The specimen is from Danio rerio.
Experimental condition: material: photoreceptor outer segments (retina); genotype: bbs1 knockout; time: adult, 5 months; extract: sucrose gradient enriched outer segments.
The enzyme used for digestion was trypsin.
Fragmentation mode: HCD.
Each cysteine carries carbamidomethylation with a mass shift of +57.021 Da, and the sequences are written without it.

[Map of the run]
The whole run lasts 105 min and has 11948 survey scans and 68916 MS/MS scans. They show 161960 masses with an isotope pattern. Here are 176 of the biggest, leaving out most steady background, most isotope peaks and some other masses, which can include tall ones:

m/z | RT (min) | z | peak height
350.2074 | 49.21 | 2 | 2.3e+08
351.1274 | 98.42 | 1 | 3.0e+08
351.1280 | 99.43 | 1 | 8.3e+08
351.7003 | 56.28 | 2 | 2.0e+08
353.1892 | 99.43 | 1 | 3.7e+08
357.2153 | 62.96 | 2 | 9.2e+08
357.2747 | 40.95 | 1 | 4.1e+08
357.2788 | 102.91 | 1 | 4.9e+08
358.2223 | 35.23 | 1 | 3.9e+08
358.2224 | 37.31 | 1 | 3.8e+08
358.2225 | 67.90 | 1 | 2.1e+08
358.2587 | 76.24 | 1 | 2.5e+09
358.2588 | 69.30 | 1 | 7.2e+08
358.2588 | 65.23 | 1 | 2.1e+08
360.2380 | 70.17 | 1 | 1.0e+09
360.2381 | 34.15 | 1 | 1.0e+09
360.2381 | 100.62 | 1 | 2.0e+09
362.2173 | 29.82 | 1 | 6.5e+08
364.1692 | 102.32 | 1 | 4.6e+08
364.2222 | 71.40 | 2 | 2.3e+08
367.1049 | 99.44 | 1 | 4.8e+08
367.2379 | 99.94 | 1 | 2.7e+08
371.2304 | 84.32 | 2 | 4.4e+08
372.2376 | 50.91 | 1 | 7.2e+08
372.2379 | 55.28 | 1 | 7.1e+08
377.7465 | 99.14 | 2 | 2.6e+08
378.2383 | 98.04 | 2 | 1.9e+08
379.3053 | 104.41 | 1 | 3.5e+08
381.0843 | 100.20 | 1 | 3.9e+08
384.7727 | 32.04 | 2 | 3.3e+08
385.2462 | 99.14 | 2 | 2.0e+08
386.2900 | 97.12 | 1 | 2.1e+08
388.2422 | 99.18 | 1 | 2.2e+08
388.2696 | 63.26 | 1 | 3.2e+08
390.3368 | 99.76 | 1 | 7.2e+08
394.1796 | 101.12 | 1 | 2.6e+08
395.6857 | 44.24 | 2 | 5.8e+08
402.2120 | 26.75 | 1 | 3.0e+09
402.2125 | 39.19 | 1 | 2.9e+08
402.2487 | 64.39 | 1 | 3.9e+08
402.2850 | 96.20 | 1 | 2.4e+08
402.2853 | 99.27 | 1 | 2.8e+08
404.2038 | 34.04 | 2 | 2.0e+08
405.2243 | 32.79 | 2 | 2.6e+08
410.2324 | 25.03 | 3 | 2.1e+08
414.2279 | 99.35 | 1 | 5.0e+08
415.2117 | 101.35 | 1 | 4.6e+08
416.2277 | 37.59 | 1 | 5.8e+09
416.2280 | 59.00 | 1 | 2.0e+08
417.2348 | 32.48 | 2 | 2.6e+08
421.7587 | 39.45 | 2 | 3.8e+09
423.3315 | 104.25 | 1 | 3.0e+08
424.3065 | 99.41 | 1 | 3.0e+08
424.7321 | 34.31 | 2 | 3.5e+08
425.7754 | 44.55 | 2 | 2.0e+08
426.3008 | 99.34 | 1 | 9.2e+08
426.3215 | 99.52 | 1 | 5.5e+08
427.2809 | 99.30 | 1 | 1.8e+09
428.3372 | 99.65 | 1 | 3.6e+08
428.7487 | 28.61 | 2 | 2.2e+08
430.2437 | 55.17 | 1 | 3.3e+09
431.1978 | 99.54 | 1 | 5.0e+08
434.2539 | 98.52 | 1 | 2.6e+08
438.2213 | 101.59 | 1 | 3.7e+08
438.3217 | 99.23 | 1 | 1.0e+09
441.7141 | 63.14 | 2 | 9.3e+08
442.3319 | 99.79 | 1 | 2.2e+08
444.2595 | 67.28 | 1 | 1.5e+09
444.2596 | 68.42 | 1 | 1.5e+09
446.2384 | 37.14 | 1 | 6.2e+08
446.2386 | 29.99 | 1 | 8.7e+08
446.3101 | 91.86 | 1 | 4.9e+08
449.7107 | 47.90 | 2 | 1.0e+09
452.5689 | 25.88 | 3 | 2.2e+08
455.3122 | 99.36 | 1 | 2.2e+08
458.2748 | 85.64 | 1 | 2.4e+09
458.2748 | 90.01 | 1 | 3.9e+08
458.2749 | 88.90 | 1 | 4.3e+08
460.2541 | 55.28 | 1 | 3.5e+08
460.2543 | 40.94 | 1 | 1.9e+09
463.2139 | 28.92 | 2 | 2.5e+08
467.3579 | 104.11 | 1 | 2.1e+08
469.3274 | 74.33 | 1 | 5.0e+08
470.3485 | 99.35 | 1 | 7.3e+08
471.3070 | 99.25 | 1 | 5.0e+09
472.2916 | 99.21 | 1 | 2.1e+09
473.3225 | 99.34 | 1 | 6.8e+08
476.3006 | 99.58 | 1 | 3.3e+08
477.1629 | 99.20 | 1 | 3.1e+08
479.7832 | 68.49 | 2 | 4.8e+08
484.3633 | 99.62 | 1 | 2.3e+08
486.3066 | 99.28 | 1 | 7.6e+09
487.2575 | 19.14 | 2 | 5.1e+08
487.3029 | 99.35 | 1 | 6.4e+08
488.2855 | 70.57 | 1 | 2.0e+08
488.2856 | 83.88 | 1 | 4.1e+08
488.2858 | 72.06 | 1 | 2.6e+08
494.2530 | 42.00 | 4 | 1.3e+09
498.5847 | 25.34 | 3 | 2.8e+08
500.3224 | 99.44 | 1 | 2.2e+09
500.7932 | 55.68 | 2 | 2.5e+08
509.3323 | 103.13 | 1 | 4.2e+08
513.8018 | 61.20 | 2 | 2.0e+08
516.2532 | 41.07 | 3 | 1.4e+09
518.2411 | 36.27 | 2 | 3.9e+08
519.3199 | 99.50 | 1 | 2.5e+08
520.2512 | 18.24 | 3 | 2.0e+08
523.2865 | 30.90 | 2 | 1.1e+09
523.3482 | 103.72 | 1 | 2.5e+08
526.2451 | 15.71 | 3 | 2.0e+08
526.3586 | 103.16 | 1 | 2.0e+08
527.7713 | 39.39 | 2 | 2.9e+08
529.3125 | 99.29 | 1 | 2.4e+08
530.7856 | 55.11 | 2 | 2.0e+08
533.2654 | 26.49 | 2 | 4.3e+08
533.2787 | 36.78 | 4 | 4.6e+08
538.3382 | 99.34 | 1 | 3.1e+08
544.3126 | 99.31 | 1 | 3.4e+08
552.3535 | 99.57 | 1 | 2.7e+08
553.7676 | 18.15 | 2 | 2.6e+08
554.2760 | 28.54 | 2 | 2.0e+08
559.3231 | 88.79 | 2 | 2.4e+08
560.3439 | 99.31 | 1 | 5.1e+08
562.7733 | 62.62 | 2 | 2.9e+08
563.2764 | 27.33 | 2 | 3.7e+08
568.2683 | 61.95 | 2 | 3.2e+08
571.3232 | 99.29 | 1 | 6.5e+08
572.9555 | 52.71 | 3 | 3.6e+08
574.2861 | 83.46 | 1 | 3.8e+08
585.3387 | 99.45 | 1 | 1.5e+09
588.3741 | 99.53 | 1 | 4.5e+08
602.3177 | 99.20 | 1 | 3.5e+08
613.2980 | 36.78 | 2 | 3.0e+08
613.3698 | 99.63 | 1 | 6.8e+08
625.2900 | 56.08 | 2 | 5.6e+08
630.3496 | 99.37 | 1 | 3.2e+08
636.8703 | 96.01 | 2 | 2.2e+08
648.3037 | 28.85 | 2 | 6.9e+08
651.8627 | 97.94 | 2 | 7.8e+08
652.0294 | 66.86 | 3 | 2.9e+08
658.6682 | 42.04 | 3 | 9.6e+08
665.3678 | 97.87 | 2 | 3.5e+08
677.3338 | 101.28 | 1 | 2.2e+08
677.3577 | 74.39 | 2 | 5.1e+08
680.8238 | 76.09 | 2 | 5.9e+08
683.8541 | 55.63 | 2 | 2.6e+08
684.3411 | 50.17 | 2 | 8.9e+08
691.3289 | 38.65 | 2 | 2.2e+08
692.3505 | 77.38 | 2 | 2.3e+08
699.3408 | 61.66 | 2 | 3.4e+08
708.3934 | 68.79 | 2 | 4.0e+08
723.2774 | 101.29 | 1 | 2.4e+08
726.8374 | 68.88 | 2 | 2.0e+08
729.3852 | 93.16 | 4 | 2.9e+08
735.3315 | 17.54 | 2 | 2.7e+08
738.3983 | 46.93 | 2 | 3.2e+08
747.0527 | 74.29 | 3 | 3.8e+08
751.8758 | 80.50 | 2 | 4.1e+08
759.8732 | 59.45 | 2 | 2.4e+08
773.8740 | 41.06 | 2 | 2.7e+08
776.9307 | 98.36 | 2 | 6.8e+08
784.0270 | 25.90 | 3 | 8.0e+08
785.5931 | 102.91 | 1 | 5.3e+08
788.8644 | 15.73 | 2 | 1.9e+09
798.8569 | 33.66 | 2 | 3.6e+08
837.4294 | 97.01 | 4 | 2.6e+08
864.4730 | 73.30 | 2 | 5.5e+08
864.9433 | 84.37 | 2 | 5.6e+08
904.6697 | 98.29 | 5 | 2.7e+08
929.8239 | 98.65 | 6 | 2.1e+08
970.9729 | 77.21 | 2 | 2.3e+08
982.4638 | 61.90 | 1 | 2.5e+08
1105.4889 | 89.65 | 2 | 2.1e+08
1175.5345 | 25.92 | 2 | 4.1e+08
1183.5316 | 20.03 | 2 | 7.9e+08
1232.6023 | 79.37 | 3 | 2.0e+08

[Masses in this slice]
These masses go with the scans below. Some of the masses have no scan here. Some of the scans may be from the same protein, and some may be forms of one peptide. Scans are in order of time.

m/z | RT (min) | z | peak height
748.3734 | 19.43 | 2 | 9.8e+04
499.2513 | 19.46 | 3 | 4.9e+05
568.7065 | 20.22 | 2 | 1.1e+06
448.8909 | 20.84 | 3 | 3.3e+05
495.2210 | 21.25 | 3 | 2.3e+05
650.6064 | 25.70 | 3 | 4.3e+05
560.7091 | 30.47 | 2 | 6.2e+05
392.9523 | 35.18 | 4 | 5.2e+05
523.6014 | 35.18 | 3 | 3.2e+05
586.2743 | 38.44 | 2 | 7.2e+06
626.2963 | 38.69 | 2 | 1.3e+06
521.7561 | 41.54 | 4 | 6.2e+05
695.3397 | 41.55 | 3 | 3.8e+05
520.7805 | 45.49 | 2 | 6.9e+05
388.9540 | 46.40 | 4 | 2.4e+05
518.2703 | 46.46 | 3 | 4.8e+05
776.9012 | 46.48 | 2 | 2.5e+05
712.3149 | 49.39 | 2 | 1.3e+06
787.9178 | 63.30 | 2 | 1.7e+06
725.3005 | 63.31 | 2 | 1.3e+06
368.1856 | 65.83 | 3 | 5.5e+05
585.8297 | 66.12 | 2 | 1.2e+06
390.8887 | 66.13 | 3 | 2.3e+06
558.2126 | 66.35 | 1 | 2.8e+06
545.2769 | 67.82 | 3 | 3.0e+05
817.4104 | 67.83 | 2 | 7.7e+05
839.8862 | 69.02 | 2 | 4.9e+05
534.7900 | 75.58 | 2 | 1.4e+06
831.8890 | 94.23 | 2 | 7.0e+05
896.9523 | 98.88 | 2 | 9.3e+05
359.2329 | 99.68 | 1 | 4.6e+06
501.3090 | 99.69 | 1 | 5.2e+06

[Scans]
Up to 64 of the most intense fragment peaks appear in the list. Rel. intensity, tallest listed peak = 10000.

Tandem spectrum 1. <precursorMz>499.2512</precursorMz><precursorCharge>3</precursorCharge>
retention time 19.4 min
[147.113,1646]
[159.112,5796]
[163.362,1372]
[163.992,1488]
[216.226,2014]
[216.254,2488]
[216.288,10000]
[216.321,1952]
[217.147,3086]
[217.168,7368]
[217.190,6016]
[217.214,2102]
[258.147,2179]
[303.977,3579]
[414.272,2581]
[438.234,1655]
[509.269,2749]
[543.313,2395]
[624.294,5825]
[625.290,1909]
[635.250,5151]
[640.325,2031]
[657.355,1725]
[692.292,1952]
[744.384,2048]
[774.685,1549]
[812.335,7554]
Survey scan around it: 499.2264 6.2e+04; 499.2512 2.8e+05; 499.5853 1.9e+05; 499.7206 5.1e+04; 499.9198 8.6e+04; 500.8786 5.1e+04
Peak assignments:
147.113,y1
258.147,y2-NH3
414.272,b4
438.234,y3
509.269,y4
543.313,b5
624.294,y5
640.325,b6-NH3
657.355,b6
744.384,b7
Plausible peptides:
  KATIENSQDAYQK | 99%

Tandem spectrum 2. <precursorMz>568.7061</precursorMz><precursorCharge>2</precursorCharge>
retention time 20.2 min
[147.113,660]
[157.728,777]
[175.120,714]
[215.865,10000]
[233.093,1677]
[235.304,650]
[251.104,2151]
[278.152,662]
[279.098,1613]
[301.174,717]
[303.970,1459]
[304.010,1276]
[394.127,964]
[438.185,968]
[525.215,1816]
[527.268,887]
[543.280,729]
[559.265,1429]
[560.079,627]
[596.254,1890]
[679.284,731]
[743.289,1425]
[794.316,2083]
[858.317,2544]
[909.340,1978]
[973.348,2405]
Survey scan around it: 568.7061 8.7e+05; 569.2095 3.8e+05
Peak assignments:
147.113,y1
251.104,a2
278.152,y2
279.098,b2
394.127,b3
438.185,y3
525.215,y4
596.254,y5
743.289,y6
794.316,y7-CH4SO
858.317,y7
973.348,y8
Plausible peptides:
  YDDM[Oxidation]ASCMK | 99%

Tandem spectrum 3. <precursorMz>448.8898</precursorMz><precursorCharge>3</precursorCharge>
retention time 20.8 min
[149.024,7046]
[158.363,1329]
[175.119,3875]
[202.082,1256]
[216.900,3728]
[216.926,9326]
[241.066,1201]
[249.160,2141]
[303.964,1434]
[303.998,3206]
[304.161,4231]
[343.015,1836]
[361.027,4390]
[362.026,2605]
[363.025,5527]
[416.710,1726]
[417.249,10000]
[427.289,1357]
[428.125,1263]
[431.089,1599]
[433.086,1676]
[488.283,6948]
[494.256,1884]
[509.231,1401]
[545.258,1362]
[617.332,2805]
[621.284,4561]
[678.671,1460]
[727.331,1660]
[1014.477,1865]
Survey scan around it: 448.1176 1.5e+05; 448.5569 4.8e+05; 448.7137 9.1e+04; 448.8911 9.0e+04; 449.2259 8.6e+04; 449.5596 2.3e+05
Peak assignments:
175.119,y1
202.082,b2
304.161,y2
417.249,y3
488.283,y4
617.332,y5
727.331,b7
1014.477,y9
Plausible peptides:
  NSKPDANEALER selected as M+1 | 99%

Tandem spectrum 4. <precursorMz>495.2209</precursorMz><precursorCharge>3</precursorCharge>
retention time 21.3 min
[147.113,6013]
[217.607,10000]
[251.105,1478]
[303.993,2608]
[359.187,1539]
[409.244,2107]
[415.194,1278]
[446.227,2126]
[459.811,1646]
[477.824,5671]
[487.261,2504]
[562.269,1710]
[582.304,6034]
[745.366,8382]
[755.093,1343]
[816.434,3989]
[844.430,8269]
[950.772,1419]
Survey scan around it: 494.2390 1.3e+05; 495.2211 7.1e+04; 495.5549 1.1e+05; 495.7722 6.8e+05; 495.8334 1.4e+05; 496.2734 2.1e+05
Peak assignments:
147.113,y1
415.194,b3
446.227,y4
562.269,b4
Plausible peptides:
  REEFTNTCPSDK | 85%

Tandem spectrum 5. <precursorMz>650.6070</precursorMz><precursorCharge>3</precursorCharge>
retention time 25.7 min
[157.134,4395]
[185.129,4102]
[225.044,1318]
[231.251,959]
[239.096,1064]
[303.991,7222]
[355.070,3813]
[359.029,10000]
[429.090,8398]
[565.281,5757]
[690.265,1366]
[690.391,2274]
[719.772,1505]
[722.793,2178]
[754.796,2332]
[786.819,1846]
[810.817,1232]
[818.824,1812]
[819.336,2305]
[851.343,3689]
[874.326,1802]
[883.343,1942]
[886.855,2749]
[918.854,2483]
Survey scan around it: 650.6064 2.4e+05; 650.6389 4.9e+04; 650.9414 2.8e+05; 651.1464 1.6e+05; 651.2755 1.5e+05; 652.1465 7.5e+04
Peak assignments:
157.134,a2
185.129,b2
722.793,y12-CH4SO 2+
754.796,y12 2+
786.819,y13-CH4SO 2+
818.824,y13 2+
851.343,y14-CH4SO 2+
883.343,y14 2+
918.854,y15 2+
Plausible peptides:
  LAEQAERYDDM[Oxidation]ASCM[Oxidation]K | 90%

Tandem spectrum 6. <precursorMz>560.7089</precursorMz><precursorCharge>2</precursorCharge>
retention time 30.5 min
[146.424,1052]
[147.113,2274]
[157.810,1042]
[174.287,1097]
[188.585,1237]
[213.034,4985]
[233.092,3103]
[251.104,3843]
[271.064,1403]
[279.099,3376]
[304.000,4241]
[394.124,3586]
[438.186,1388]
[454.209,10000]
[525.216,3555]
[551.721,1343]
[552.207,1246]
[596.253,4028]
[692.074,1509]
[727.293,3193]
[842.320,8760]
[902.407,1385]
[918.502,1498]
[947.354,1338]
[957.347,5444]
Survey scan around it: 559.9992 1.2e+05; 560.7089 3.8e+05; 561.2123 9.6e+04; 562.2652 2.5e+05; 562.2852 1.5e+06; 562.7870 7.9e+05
Against scan 2, the neutral mass is about 15.99 Da lighter. The peaks in common include scan 2's b2, b3, y1, y3, y4 and y5. Moved by the same mass: that scan's y6 to 727.293, y7 to 842.320, y8 to 957.347.
Peak assignments:
147.113,y1
251.104,a2
279.099,b2
394.124,b3
438.186,y3
525.216,y4
596.253,y5
727.293,y6
842.320,y7
957.347,y8
Plausible peptides:
  YDDMASCMK | 95%

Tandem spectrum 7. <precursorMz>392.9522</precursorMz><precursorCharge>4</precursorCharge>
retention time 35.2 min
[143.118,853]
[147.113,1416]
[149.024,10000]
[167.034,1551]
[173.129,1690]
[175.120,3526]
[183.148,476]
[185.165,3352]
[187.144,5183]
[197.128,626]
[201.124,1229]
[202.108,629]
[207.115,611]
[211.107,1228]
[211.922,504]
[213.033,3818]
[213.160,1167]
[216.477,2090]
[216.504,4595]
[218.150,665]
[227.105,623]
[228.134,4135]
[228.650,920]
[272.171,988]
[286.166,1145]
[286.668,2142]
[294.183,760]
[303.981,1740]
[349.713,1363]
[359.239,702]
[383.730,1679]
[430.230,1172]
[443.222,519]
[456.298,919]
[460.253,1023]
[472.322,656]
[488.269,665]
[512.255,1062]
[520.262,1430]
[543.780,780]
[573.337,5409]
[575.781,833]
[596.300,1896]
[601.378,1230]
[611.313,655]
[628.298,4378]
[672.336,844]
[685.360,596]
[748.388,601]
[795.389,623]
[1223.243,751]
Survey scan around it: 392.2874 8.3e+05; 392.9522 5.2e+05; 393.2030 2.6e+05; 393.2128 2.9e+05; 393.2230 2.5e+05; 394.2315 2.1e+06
Peak assignments:
147.113,y1
173.129,a2
201.124,b2
294.183,y2
443.222,y7 2+
512.255,y4
520.262,y9 2+
575.781,y10-H2O 2+
596.300,y11-CH4SO 2+
611.313,y5
628.298,y11 2+
748.388,y6
Plausible peptides:
  VTLSEGPHHVAM[Oxidation]FK | 99%

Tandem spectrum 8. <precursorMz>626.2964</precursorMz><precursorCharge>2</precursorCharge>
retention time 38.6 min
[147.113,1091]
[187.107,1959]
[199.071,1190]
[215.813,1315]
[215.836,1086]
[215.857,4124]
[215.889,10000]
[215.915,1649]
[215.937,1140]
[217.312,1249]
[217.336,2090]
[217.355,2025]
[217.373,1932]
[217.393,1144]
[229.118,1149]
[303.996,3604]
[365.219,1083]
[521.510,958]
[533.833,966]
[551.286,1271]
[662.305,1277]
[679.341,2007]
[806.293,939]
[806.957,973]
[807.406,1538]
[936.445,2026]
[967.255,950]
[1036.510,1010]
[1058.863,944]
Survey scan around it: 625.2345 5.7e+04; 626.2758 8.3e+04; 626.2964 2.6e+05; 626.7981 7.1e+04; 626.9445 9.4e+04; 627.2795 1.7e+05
Peak assignments:
147.113,y1
199.071,b2-H2O
365.219,y3
551.286,y5
662.305,y6-NH3
679.341,y6
807.406,y7
936.445,y8
Plausible peptides:
  ESVEQQADAFK | 99%

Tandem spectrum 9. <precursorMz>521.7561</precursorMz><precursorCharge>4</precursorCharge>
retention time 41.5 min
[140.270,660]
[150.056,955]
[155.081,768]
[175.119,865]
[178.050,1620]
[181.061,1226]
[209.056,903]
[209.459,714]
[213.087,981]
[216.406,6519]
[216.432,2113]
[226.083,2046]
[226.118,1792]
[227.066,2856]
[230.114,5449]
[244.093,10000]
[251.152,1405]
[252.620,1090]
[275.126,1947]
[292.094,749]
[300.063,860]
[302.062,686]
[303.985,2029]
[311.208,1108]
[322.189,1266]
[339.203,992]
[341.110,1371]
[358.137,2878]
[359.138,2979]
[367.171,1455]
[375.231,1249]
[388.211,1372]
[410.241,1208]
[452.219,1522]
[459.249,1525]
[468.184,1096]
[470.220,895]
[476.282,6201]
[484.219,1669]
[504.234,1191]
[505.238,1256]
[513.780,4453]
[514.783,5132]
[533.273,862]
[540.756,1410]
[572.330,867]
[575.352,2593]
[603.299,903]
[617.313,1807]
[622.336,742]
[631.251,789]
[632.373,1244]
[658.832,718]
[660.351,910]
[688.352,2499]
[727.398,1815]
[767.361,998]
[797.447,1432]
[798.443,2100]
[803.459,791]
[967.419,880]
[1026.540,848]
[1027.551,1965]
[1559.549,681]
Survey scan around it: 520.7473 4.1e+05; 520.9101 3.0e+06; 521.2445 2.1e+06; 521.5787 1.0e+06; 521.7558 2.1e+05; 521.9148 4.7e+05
Peak assignments:
175.119,y1
251.152,b2
367.171,b6 2+
375.231,y3
459.249,y4-NH3
476.282,y4
484.219,b8 2+
540.756,b9 2+
575.352,y5
967.419,b8
Plausible peptides:
  LHEDHTAYLANDEVTTVR | 90%

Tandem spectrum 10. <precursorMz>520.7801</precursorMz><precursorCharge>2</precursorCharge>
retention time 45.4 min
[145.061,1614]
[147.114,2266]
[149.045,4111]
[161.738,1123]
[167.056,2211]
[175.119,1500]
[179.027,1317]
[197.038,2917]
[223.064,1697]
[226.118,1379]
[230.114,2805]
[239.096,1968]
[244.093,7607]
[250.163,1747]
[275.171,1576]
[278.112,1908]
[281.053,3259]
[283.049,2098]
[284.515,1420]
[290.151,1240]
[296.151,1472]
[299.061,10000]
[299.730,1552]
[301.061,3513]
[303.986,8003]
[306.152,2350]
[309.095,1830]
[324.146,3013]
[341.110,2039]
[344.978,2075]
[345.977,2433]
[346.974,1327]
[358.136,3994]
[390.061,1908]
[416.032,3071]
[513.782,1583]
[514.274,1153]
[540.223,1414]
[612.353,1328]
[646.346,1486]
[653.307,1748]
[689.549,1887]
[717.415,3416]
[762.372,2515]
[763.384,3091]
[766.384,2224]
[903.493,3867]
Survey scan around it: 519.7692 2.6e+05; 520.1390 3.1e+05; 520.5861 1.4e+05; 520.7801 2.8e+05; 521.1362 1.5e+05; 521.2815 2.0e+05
Peak assignments:
147.114,y1
275.171,y2
296.151,a2
324.146,b2
540.223,b4
653.307,b5
717.415,y6
766.384,b6
903.493,y7
Plausible peptides:
  HWESILQK | 99%

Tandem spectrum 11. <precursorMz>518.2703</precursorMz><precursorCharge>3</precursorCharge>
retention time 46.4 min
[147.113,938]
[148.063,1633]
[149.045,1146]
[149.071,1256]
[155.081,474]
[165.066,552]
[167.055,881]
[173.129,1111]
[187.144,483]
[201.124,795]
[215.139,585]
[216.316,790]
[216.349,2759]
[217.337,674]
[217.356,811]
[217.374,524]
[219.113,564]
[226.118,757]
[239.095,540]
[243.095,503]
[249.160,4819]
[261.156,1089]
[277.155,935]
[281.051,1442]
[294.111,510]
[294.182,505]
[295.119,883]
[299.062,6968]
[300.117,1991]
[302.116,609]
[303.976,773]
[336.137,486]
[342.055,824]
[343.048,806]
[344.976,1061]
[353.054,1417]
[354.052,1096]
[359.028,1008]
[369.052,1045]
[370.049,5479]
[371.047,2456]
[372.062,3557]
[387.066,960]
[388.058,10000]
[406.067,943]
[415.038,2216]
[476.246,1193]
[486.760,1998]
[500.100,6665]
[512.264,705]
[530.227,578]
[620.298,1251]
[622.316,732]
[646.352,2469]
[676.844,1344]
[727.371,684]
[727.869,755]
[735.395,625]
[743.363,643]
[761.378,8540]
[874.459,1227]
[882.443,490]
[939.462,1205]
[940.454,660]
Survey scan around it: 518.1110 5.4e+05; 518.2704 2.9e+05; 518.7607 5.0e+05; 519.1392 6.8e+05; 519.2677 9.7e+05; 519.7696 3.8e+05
Against scan 7, this peptide measures about 15.99 Da lighter. Recurring here: that scan's b2, y1 and y2. Moved by the same mass, divided by the ion's charge: that scan's y9 2+ to 512.264, y11 2+ to 620.298.
Peak assignments:
147.113,y1
173.129,a2
201.124,b2
277.155,y2-NH3
294.182,y2
512.264,y9 2+
620.298,y11 2+
676.844,y12 2+
727.371,y13 2+
727.869,y13 2+ isotope
Plausible peptides:
  VTLSEGPHHVAMFK | 90%
Further peaks fit a co-eluting peptide: YLDGLTAER/2 at m/z 519.27, with y4 476.246, y6 646.352, y7 761.378, y8 874.459

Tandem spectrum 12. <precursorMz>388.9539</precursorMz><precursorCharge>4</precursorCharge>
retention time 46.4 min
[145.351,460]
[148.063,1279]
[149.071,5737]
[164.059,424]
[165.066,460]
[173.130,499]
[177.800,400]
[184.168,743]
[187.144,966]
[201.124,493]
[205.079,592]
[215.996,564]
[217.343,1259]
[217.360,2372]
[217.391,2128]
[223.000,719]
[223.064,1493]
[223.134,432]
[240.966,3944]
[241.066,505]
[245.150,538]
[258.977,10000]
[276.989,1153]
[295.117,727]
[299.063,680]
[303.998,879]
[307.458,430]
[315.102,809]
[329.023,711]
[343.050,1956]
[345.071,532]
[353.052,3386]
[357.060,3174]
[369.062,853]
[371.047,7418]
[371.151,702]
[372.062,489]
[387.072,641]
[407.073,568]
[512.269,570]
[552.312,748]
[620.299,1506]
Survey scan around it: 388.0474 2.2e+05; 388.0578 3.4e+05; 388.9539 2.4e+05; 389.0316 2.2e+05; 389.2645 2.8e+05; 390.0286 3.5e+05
Same neutral mass as scan 11, in a different charge state and at about the same time. Recurring here: scan 11's b2, y9 2+ and y11 2+.
Peak assignments:
173.130,a2
201.124,b2
512.269,y9 2+
620.299,y11 2+
Plausible peptides:
  VTLSEGPHHVAMFK | 60%

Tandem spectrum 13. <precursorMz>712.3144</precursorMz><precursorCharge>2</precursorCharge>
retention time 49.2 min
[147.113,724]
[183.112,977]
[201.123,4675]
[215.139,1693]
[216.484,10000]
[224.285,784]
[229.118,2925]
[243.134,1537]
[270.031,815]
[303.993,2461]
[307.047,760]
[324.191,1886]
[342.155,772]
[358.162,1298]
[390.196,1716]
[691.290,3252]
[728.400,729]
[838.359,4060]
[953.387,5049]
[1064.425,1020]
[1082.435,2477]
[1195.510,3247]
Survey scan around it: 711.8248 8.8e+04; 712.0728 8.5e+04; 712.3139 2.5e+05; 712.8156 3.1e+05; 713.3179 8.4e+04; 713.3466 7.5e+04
Peak assignments:
147.113,y1
201.123,a2
215.139,internal LE-CO
229.118,b2
243.134,internal LE
324.191,b3-H2O
358.162,internal LED
390.196,y3
691.290,y6
838.359,y7
953.387,y8
1064.425,y9-H2O
1082.435,y9
1195.510,y10
Plausible peptides:
  EVLEDFGEDNEK | 99%

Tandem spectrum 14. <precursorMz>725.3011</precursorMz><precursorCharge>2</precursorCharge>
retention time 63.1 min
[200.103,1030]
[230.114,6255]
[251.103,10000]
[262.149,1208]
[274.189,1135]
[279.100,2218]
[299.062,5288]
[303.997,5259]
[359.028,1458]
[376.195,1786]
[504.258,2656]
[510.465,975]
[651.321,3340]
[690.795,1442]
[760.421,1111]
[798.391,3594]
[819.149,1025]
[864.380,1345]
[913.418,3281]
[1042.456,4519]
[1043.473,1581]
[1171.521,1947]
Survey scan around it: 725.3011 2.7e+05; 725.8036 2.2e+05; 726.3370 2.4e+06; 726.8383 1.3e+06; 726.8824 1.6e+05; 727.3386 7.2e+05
Peak assignments:
251.103,a2
262.149,y2
279.100,b2
376.195,y3
504.258,y4
651.321,y5
798.391,y6
913.418,y7
1042.456,y8
1171.521,y9
Plausible peptides:
  DYEEDFFQNSR | 99%

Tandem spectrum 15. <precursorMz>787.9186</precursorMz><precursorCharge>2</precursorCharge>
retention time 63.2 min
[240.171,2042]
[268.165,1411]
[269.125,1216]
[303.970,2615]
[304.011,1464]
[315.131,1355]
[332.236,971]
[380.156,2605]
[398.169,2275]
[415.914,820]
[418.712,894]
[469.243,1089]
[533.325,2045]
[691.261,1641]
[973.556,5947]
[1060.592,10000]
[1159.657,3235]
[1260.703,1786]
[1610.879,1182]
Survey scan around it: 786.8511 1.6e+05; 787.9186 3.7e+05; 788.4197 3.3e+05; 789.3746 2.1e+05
Peak assignments:
315.131,b3
398.169,b4-H2O
533.325,y5
973.556,y9
1060.592,y10
1159.657,y11
1260.703,y12
Plausible peptides:
  EGQTVSPETISLSVK | 90%

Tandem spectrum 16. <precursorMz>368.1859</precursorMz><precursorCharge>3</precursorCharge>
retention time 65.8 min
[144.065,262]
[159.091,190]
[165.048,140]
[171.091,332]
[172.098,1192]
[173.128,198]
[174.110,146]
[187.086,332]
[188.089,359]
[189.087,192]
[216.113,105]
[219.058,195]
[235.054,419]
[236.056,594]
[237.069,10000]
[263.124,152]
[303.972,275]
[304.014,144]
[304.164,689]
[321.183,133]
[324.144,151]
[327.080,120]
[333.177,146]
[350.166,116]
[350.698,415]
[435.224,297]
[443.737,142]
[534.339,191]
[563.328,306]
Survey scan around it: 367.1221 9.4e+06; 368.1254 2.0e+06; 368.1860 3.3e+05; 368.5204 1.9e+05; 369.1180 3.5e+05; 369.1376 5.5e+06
Peak assignments:
159.091,imm(W)
189.087,a2
350.698,y5 2+
435.224,y6-NH3 2+
443.737,y6 2+
563.328,y4
Plausible peptides:
  DTWHQLFR | 75%

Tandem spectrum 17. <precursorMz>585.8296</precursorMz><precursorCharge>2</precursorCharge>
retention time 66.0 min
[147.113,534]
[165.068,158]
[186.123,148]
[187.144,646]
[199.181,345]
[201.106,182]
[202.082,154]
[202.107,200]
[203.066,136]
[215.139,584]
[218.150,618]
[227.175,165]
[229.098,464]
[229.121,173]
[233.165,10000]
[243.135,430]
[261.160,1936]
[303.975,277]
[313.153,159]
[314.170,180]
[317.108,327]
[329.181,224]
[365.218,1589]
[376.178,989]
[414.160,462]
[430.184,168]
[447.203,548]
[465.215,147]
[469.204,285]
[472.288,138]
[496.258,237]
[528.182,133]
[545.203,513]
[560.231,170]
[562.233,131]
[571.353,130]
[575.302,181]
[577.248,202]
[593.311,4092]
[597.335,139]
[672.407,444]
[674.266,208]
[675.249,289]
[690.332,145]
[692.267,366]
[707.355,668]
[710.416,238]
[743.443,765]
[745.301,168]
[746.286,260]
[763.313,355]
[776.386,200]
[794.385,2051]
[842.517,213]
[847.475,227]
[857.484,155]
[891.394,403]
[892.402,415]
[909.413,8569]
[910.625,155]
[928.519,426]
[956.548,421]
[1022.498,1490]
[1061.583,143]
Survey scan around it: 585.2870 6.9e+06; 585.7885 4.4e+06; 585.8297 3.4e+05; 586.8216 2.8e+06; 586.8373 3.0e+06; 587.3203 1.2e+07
Peak assignments:
147.113,y1
215.139,a2
243.135,b2
314.170,b3
597.335,y5
710.416,y6
857.484,y7
928.519,y8
Plausible peptides:
  LEAFIEALHK | 90%

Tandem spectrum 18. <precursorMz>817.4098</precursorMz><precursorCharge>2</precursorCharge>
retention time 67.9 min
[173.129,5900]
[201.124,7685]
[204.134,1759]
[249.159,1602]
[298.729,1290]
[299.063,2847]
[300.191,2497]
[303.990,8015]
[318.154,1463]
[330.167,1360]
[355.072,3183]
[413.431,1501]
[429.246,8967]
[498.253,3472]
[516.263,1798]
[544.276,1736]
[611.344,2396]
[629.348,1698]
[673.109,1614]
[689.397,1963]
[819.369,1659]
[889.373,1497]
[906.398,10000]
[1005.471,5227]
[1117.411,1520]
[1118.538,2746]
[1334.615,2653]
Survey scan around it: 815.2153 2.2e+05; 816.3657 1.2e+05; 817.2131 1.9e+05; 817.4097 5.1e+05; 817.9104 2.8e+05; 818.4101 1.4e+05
Peak assignments:
173.129,a2
201.124,b2
204.134,y2
300.191,b3
330.167,internal TDL
429.246,y4
498.253,b5-H2O
516.263,b5
544.276,y5
611.344,b6-H2O
629.348,b6
819.369,y7
889.373,y8-NH3
906.398,y8
1005.471,y9
1118.538,y10
1334.615,y12
Plausible peptides:
  SIVTDLVSQM[Oxidation]DPQGK | 99%

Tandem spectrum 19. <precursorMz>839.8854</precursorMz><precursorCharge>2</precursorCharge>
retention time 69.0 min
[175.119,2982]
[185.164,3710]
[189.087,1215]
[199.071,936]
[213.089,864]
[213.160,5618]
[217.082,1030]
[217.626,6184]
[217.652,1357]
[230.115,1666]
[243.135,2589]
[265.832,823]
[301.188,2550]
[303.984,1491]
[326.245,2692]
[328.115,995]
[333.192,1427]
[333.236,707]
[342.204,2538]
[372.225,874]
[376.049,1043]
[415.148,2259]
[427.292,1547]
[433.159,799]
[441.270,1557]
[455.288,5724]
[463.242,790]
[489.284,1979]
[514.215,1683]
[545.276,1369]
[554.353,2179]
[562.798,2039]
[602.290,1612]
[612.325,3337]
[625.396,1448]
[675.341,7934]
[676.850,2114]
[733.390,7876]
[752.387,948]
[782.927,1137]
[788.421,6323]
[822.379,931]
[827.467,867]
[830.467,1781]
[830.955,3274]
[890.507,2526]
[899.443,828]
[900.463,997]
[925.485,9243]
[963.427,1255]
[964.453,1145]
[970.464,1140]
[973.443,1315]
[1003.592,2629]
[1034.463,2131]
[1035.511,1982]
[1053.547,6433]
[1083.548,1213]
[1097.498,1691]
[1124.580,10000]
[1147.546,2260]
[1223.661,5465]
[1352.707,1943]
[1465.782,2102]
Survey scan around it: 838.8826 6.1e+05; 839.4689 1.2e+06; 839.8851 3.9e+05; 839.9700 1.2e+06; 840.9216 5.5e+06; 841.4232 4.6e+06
Peak assignments:
189.087,a2
199.071,b2-H2O
217.082,b2
328.115,b3-H2O
333.192,y2
415.148,b4-H2O
433.159,b4
514.215,b5-H2O
545.276,y4
602.290,y5
963.427,y8
970.464,y9-CH4SO
1034.463,y9
1083.548,y10-CH4SO
1147.546,y10
Plausible peptides:
  DTESVIADM[Oxidation]VGPDWK | 90%

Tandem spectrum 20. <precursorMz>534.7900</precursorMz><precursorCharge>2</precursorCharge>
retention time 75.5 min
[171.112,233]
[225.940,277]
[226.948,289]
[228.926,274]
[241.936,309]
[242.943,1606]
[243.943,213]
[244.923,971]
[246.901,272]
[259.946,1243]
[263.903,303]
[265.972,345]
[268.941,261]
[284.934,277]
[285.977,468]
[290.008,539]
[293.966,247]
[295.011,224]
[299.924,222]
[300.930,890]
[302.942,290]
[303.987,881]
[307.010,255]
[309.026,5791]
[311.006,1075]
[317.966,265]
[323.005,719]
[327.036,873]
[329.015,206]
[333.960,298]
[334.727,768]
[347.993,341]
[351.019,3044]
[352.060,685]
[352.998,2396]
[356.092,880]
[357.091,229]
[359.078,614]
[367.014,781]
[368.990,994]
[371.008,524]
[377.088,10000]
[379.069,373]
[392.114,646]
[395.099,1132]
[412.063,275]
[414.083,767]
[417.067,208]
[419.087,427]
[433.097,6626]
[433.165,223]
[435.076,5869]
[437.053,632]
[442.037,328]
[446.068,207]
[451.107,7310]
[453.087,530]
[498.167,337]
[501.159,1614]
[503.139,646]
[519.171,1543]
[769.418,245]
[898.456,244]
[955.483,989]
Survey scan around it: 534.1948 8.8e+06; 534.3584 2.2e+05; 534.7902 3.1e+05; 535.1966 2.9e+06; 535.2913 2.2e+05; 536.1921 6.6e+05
Peak assignments:
171.112,b2
769.418,y6
898.456,y7
955.483,y8
Plausible peptides:
  IGENFTFLK | 90%

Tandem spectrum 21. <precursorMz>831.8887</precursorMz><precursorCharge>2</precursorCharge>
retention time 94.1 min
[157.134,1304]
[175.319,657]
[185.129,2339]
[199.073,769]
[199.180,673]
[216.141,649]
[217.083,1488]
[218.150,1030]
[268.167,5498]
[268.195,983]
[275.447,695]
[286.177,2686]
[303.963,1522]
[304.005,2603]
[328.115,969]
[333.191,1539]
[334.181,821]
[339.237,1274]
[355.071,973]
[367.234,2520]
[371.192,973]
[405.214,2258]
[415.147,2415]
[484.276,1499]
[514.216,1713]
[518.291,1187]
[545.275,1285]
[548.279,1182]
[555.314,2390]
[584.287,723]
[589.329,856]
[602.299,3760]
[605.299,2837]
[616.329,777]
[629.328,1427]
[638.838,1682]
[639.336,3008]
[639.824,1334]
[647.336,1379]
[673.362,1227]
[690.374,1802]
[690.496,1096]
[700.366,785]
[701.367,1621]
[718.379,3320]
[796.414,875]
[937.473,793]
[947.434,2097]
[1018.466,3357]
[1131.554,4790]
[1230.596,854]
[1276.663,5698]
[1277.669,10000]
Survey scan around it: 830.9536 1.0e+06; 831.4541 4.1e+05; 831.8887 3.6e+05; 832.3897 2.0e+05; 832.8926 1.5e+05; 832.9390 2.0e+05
Against scan 19, the neutral mass is about 15.99 Da lighter. Shared peaks include scan 19's b2, y2, y4 and y5. Shifted by that mass: scan 19's y8 to 947.434, y9 to 1018.466, y10 to 1131.554.
Peak assignments:
199.073,b2-H2O
217.083,b2
328.115,b3-H2O
333.191,y2
415.147,b4-H2O
514.216,b5-H2O
545.275,y4
584.287,y5-H2O
602.299,y5
701.367,y6
947.434,y8
1018.466,y9
1131.554,y10
Plausible peptides:
  DTESVIADMVGPDWK | 99%

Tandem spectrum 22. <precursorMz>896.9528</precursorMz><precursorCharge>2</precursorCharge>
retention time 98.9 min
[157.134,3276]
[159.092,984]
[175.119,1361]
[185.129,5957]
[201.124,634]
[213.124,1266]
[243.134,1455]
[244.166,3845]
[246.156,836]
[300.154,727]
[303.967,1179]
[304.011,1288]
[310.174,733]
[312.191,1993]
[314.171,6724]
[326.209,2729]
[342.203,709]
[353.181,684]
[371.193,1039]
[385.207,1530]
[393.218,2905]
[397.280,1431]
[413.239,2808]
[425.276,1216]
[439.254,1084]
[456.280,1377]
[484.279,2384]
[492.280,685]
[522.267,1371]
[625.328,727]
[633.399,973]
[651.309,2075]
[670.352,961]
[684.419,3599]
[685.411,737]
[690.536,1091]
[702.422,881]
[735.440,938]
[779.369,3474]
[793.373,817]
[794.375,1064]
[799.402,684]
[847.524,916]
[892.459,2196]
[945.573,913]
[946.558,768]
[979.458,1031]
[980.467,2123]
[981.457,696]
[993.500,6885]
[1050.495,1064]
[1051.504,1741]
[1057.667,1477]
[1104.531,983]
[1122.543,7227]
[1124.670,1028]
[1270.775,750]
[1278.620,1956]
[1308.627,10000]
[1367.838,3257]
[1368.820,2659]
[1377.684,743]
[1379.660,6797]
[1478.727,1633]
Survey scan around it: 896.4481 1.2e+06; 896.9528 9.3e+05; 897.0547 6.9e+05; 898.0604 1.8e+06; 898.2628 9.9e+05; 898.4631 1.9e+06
Peak assignments:
157.134,a2
159.092,imm(W)
175.119,y1
185.129,b2
243.134,internal LE
246.156,y2
300.154,internal EVA
314.171,b3
342.203,internal LEV
353.181,internal LQE-H2O
371.193,internal LQE
413.239,b4
456.280,a5
484.279,b5
522.267,y4
651.309,y5
670.352,b6
779.369,y6
799.402,b7
892.459,y7
993.500,y8
1104.531,y9-H2O
1122.543,y9
1308.627,y10
1379.660,y11
1478.727,y12
Plausible peptides:
  ALEVAWETLQEEFAR selected as M+1 | 99%

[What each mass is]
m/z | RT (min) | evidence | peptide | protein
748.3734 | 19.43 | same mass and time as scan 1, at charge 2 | KATIENSQDAYQK | ywhaqb
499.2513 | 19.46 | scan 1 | KATIENSQDAYQK | ywhaqb
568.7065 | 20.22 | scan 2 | YDDM[Oxidation]ASCMK | ywhaqb
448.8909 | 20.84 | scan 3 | NSKPDANEALER selected as M+1 | clic4
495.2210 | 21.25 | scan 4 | REEFTNTCPSDK | clic4
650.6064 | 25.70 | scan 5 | LAEQAERYDDM[Oxidation]ASCM[Oxidation]K | ywhaqb
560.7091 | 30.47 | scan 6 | YDDMASCMK | ywhaqb
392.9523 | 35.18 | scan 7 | VTLSEGPHHVAM[Oxidation]FK | opa1
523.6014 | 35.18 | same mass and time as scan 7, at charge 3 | VTLSEGPHHVAM[Oxidation]FK | opa1
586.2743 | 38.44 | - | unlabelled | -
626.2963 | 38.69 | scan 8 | ESVEQQADAFK | opa1
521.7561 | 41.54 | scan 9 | LHEDHTAYLANDEVTTVR | opa1
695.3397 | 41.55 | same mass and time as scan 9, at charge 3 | LHEDHTAYLANDEVTTVR | opa1
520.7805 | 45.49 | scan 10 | HWESILQK | opa1
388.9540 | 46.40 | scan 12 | VTLSEGPHHVAMFK (uncertain) | opa1, if the peptide is right
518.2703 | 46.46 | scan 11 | VTLSEGPHHVAMFK | opa1
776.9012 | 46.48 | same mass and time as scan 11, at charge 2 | VTLSEGPHHVAMFK | opa1
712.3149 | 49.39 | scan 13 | EVLEDFGEDNEK | opa1
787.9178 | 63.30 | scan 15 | EGQTVSPETISLSVK | opa1
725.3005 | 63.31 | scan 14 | DYEEDFFQNSR | opa1
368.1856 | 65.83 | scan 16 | DTWHQLFR (uncertain) | opa1, if the peptide is right
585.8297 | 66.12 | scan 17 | LEAFIEALHK | opa1
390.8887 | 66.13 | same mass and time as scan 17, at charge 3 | LEAFIEALHK | opa1
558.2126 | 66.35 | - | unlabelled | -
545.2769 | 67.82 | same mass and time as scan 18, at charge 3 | SIVTDLVSQM[Oxidation]DPQGK | opa1
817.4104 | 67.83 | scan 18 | SIVTDLVSQM[Oxidation]DPQGK | opa1
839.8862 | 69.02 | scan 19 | DTESVIADM[Oxidation]VGPDWK | opa1
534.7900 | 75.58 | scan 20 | IGENFTFLK | opa1
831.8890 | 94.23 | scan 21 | DTESVIADMVGPDWK | opa1
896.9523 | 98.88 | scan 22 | ALEVAWETLQEEFAR selected as M+1 | opa1
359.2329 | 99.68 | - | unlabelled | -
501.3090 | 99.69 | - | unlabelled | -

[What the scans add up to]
- Scans 1, 2, 5 and 6: 3 peptides of 14-3-3 protein theta (ywhaqb, Q803M8). These scans cover residues 12-27 and 139-151 of its 245 residues.
- Scans 3 and 4: 2 peptides of Chloride intracellular channel 4 (clic4, Q7ZTT4). These scans cover residues 130-141 and 226-237 of its 252 residues.
- Scans 7, 8, 9, 10, 11, 13, 14, 15, 17, 18, 19, 20, 21 and 22: 12 peptides of Dynamin-like GTPase OPA1, mitochondrial (opa1, Q5U3A7). These scans cover residues 171-179, 335-348, 379-393, 452-466, 523-533, 564-574, 621-628, 675-689, 764-778, 807-824, 918-929 and 955-964 of its 966 residues. Scans 12 and 16 may belong here too.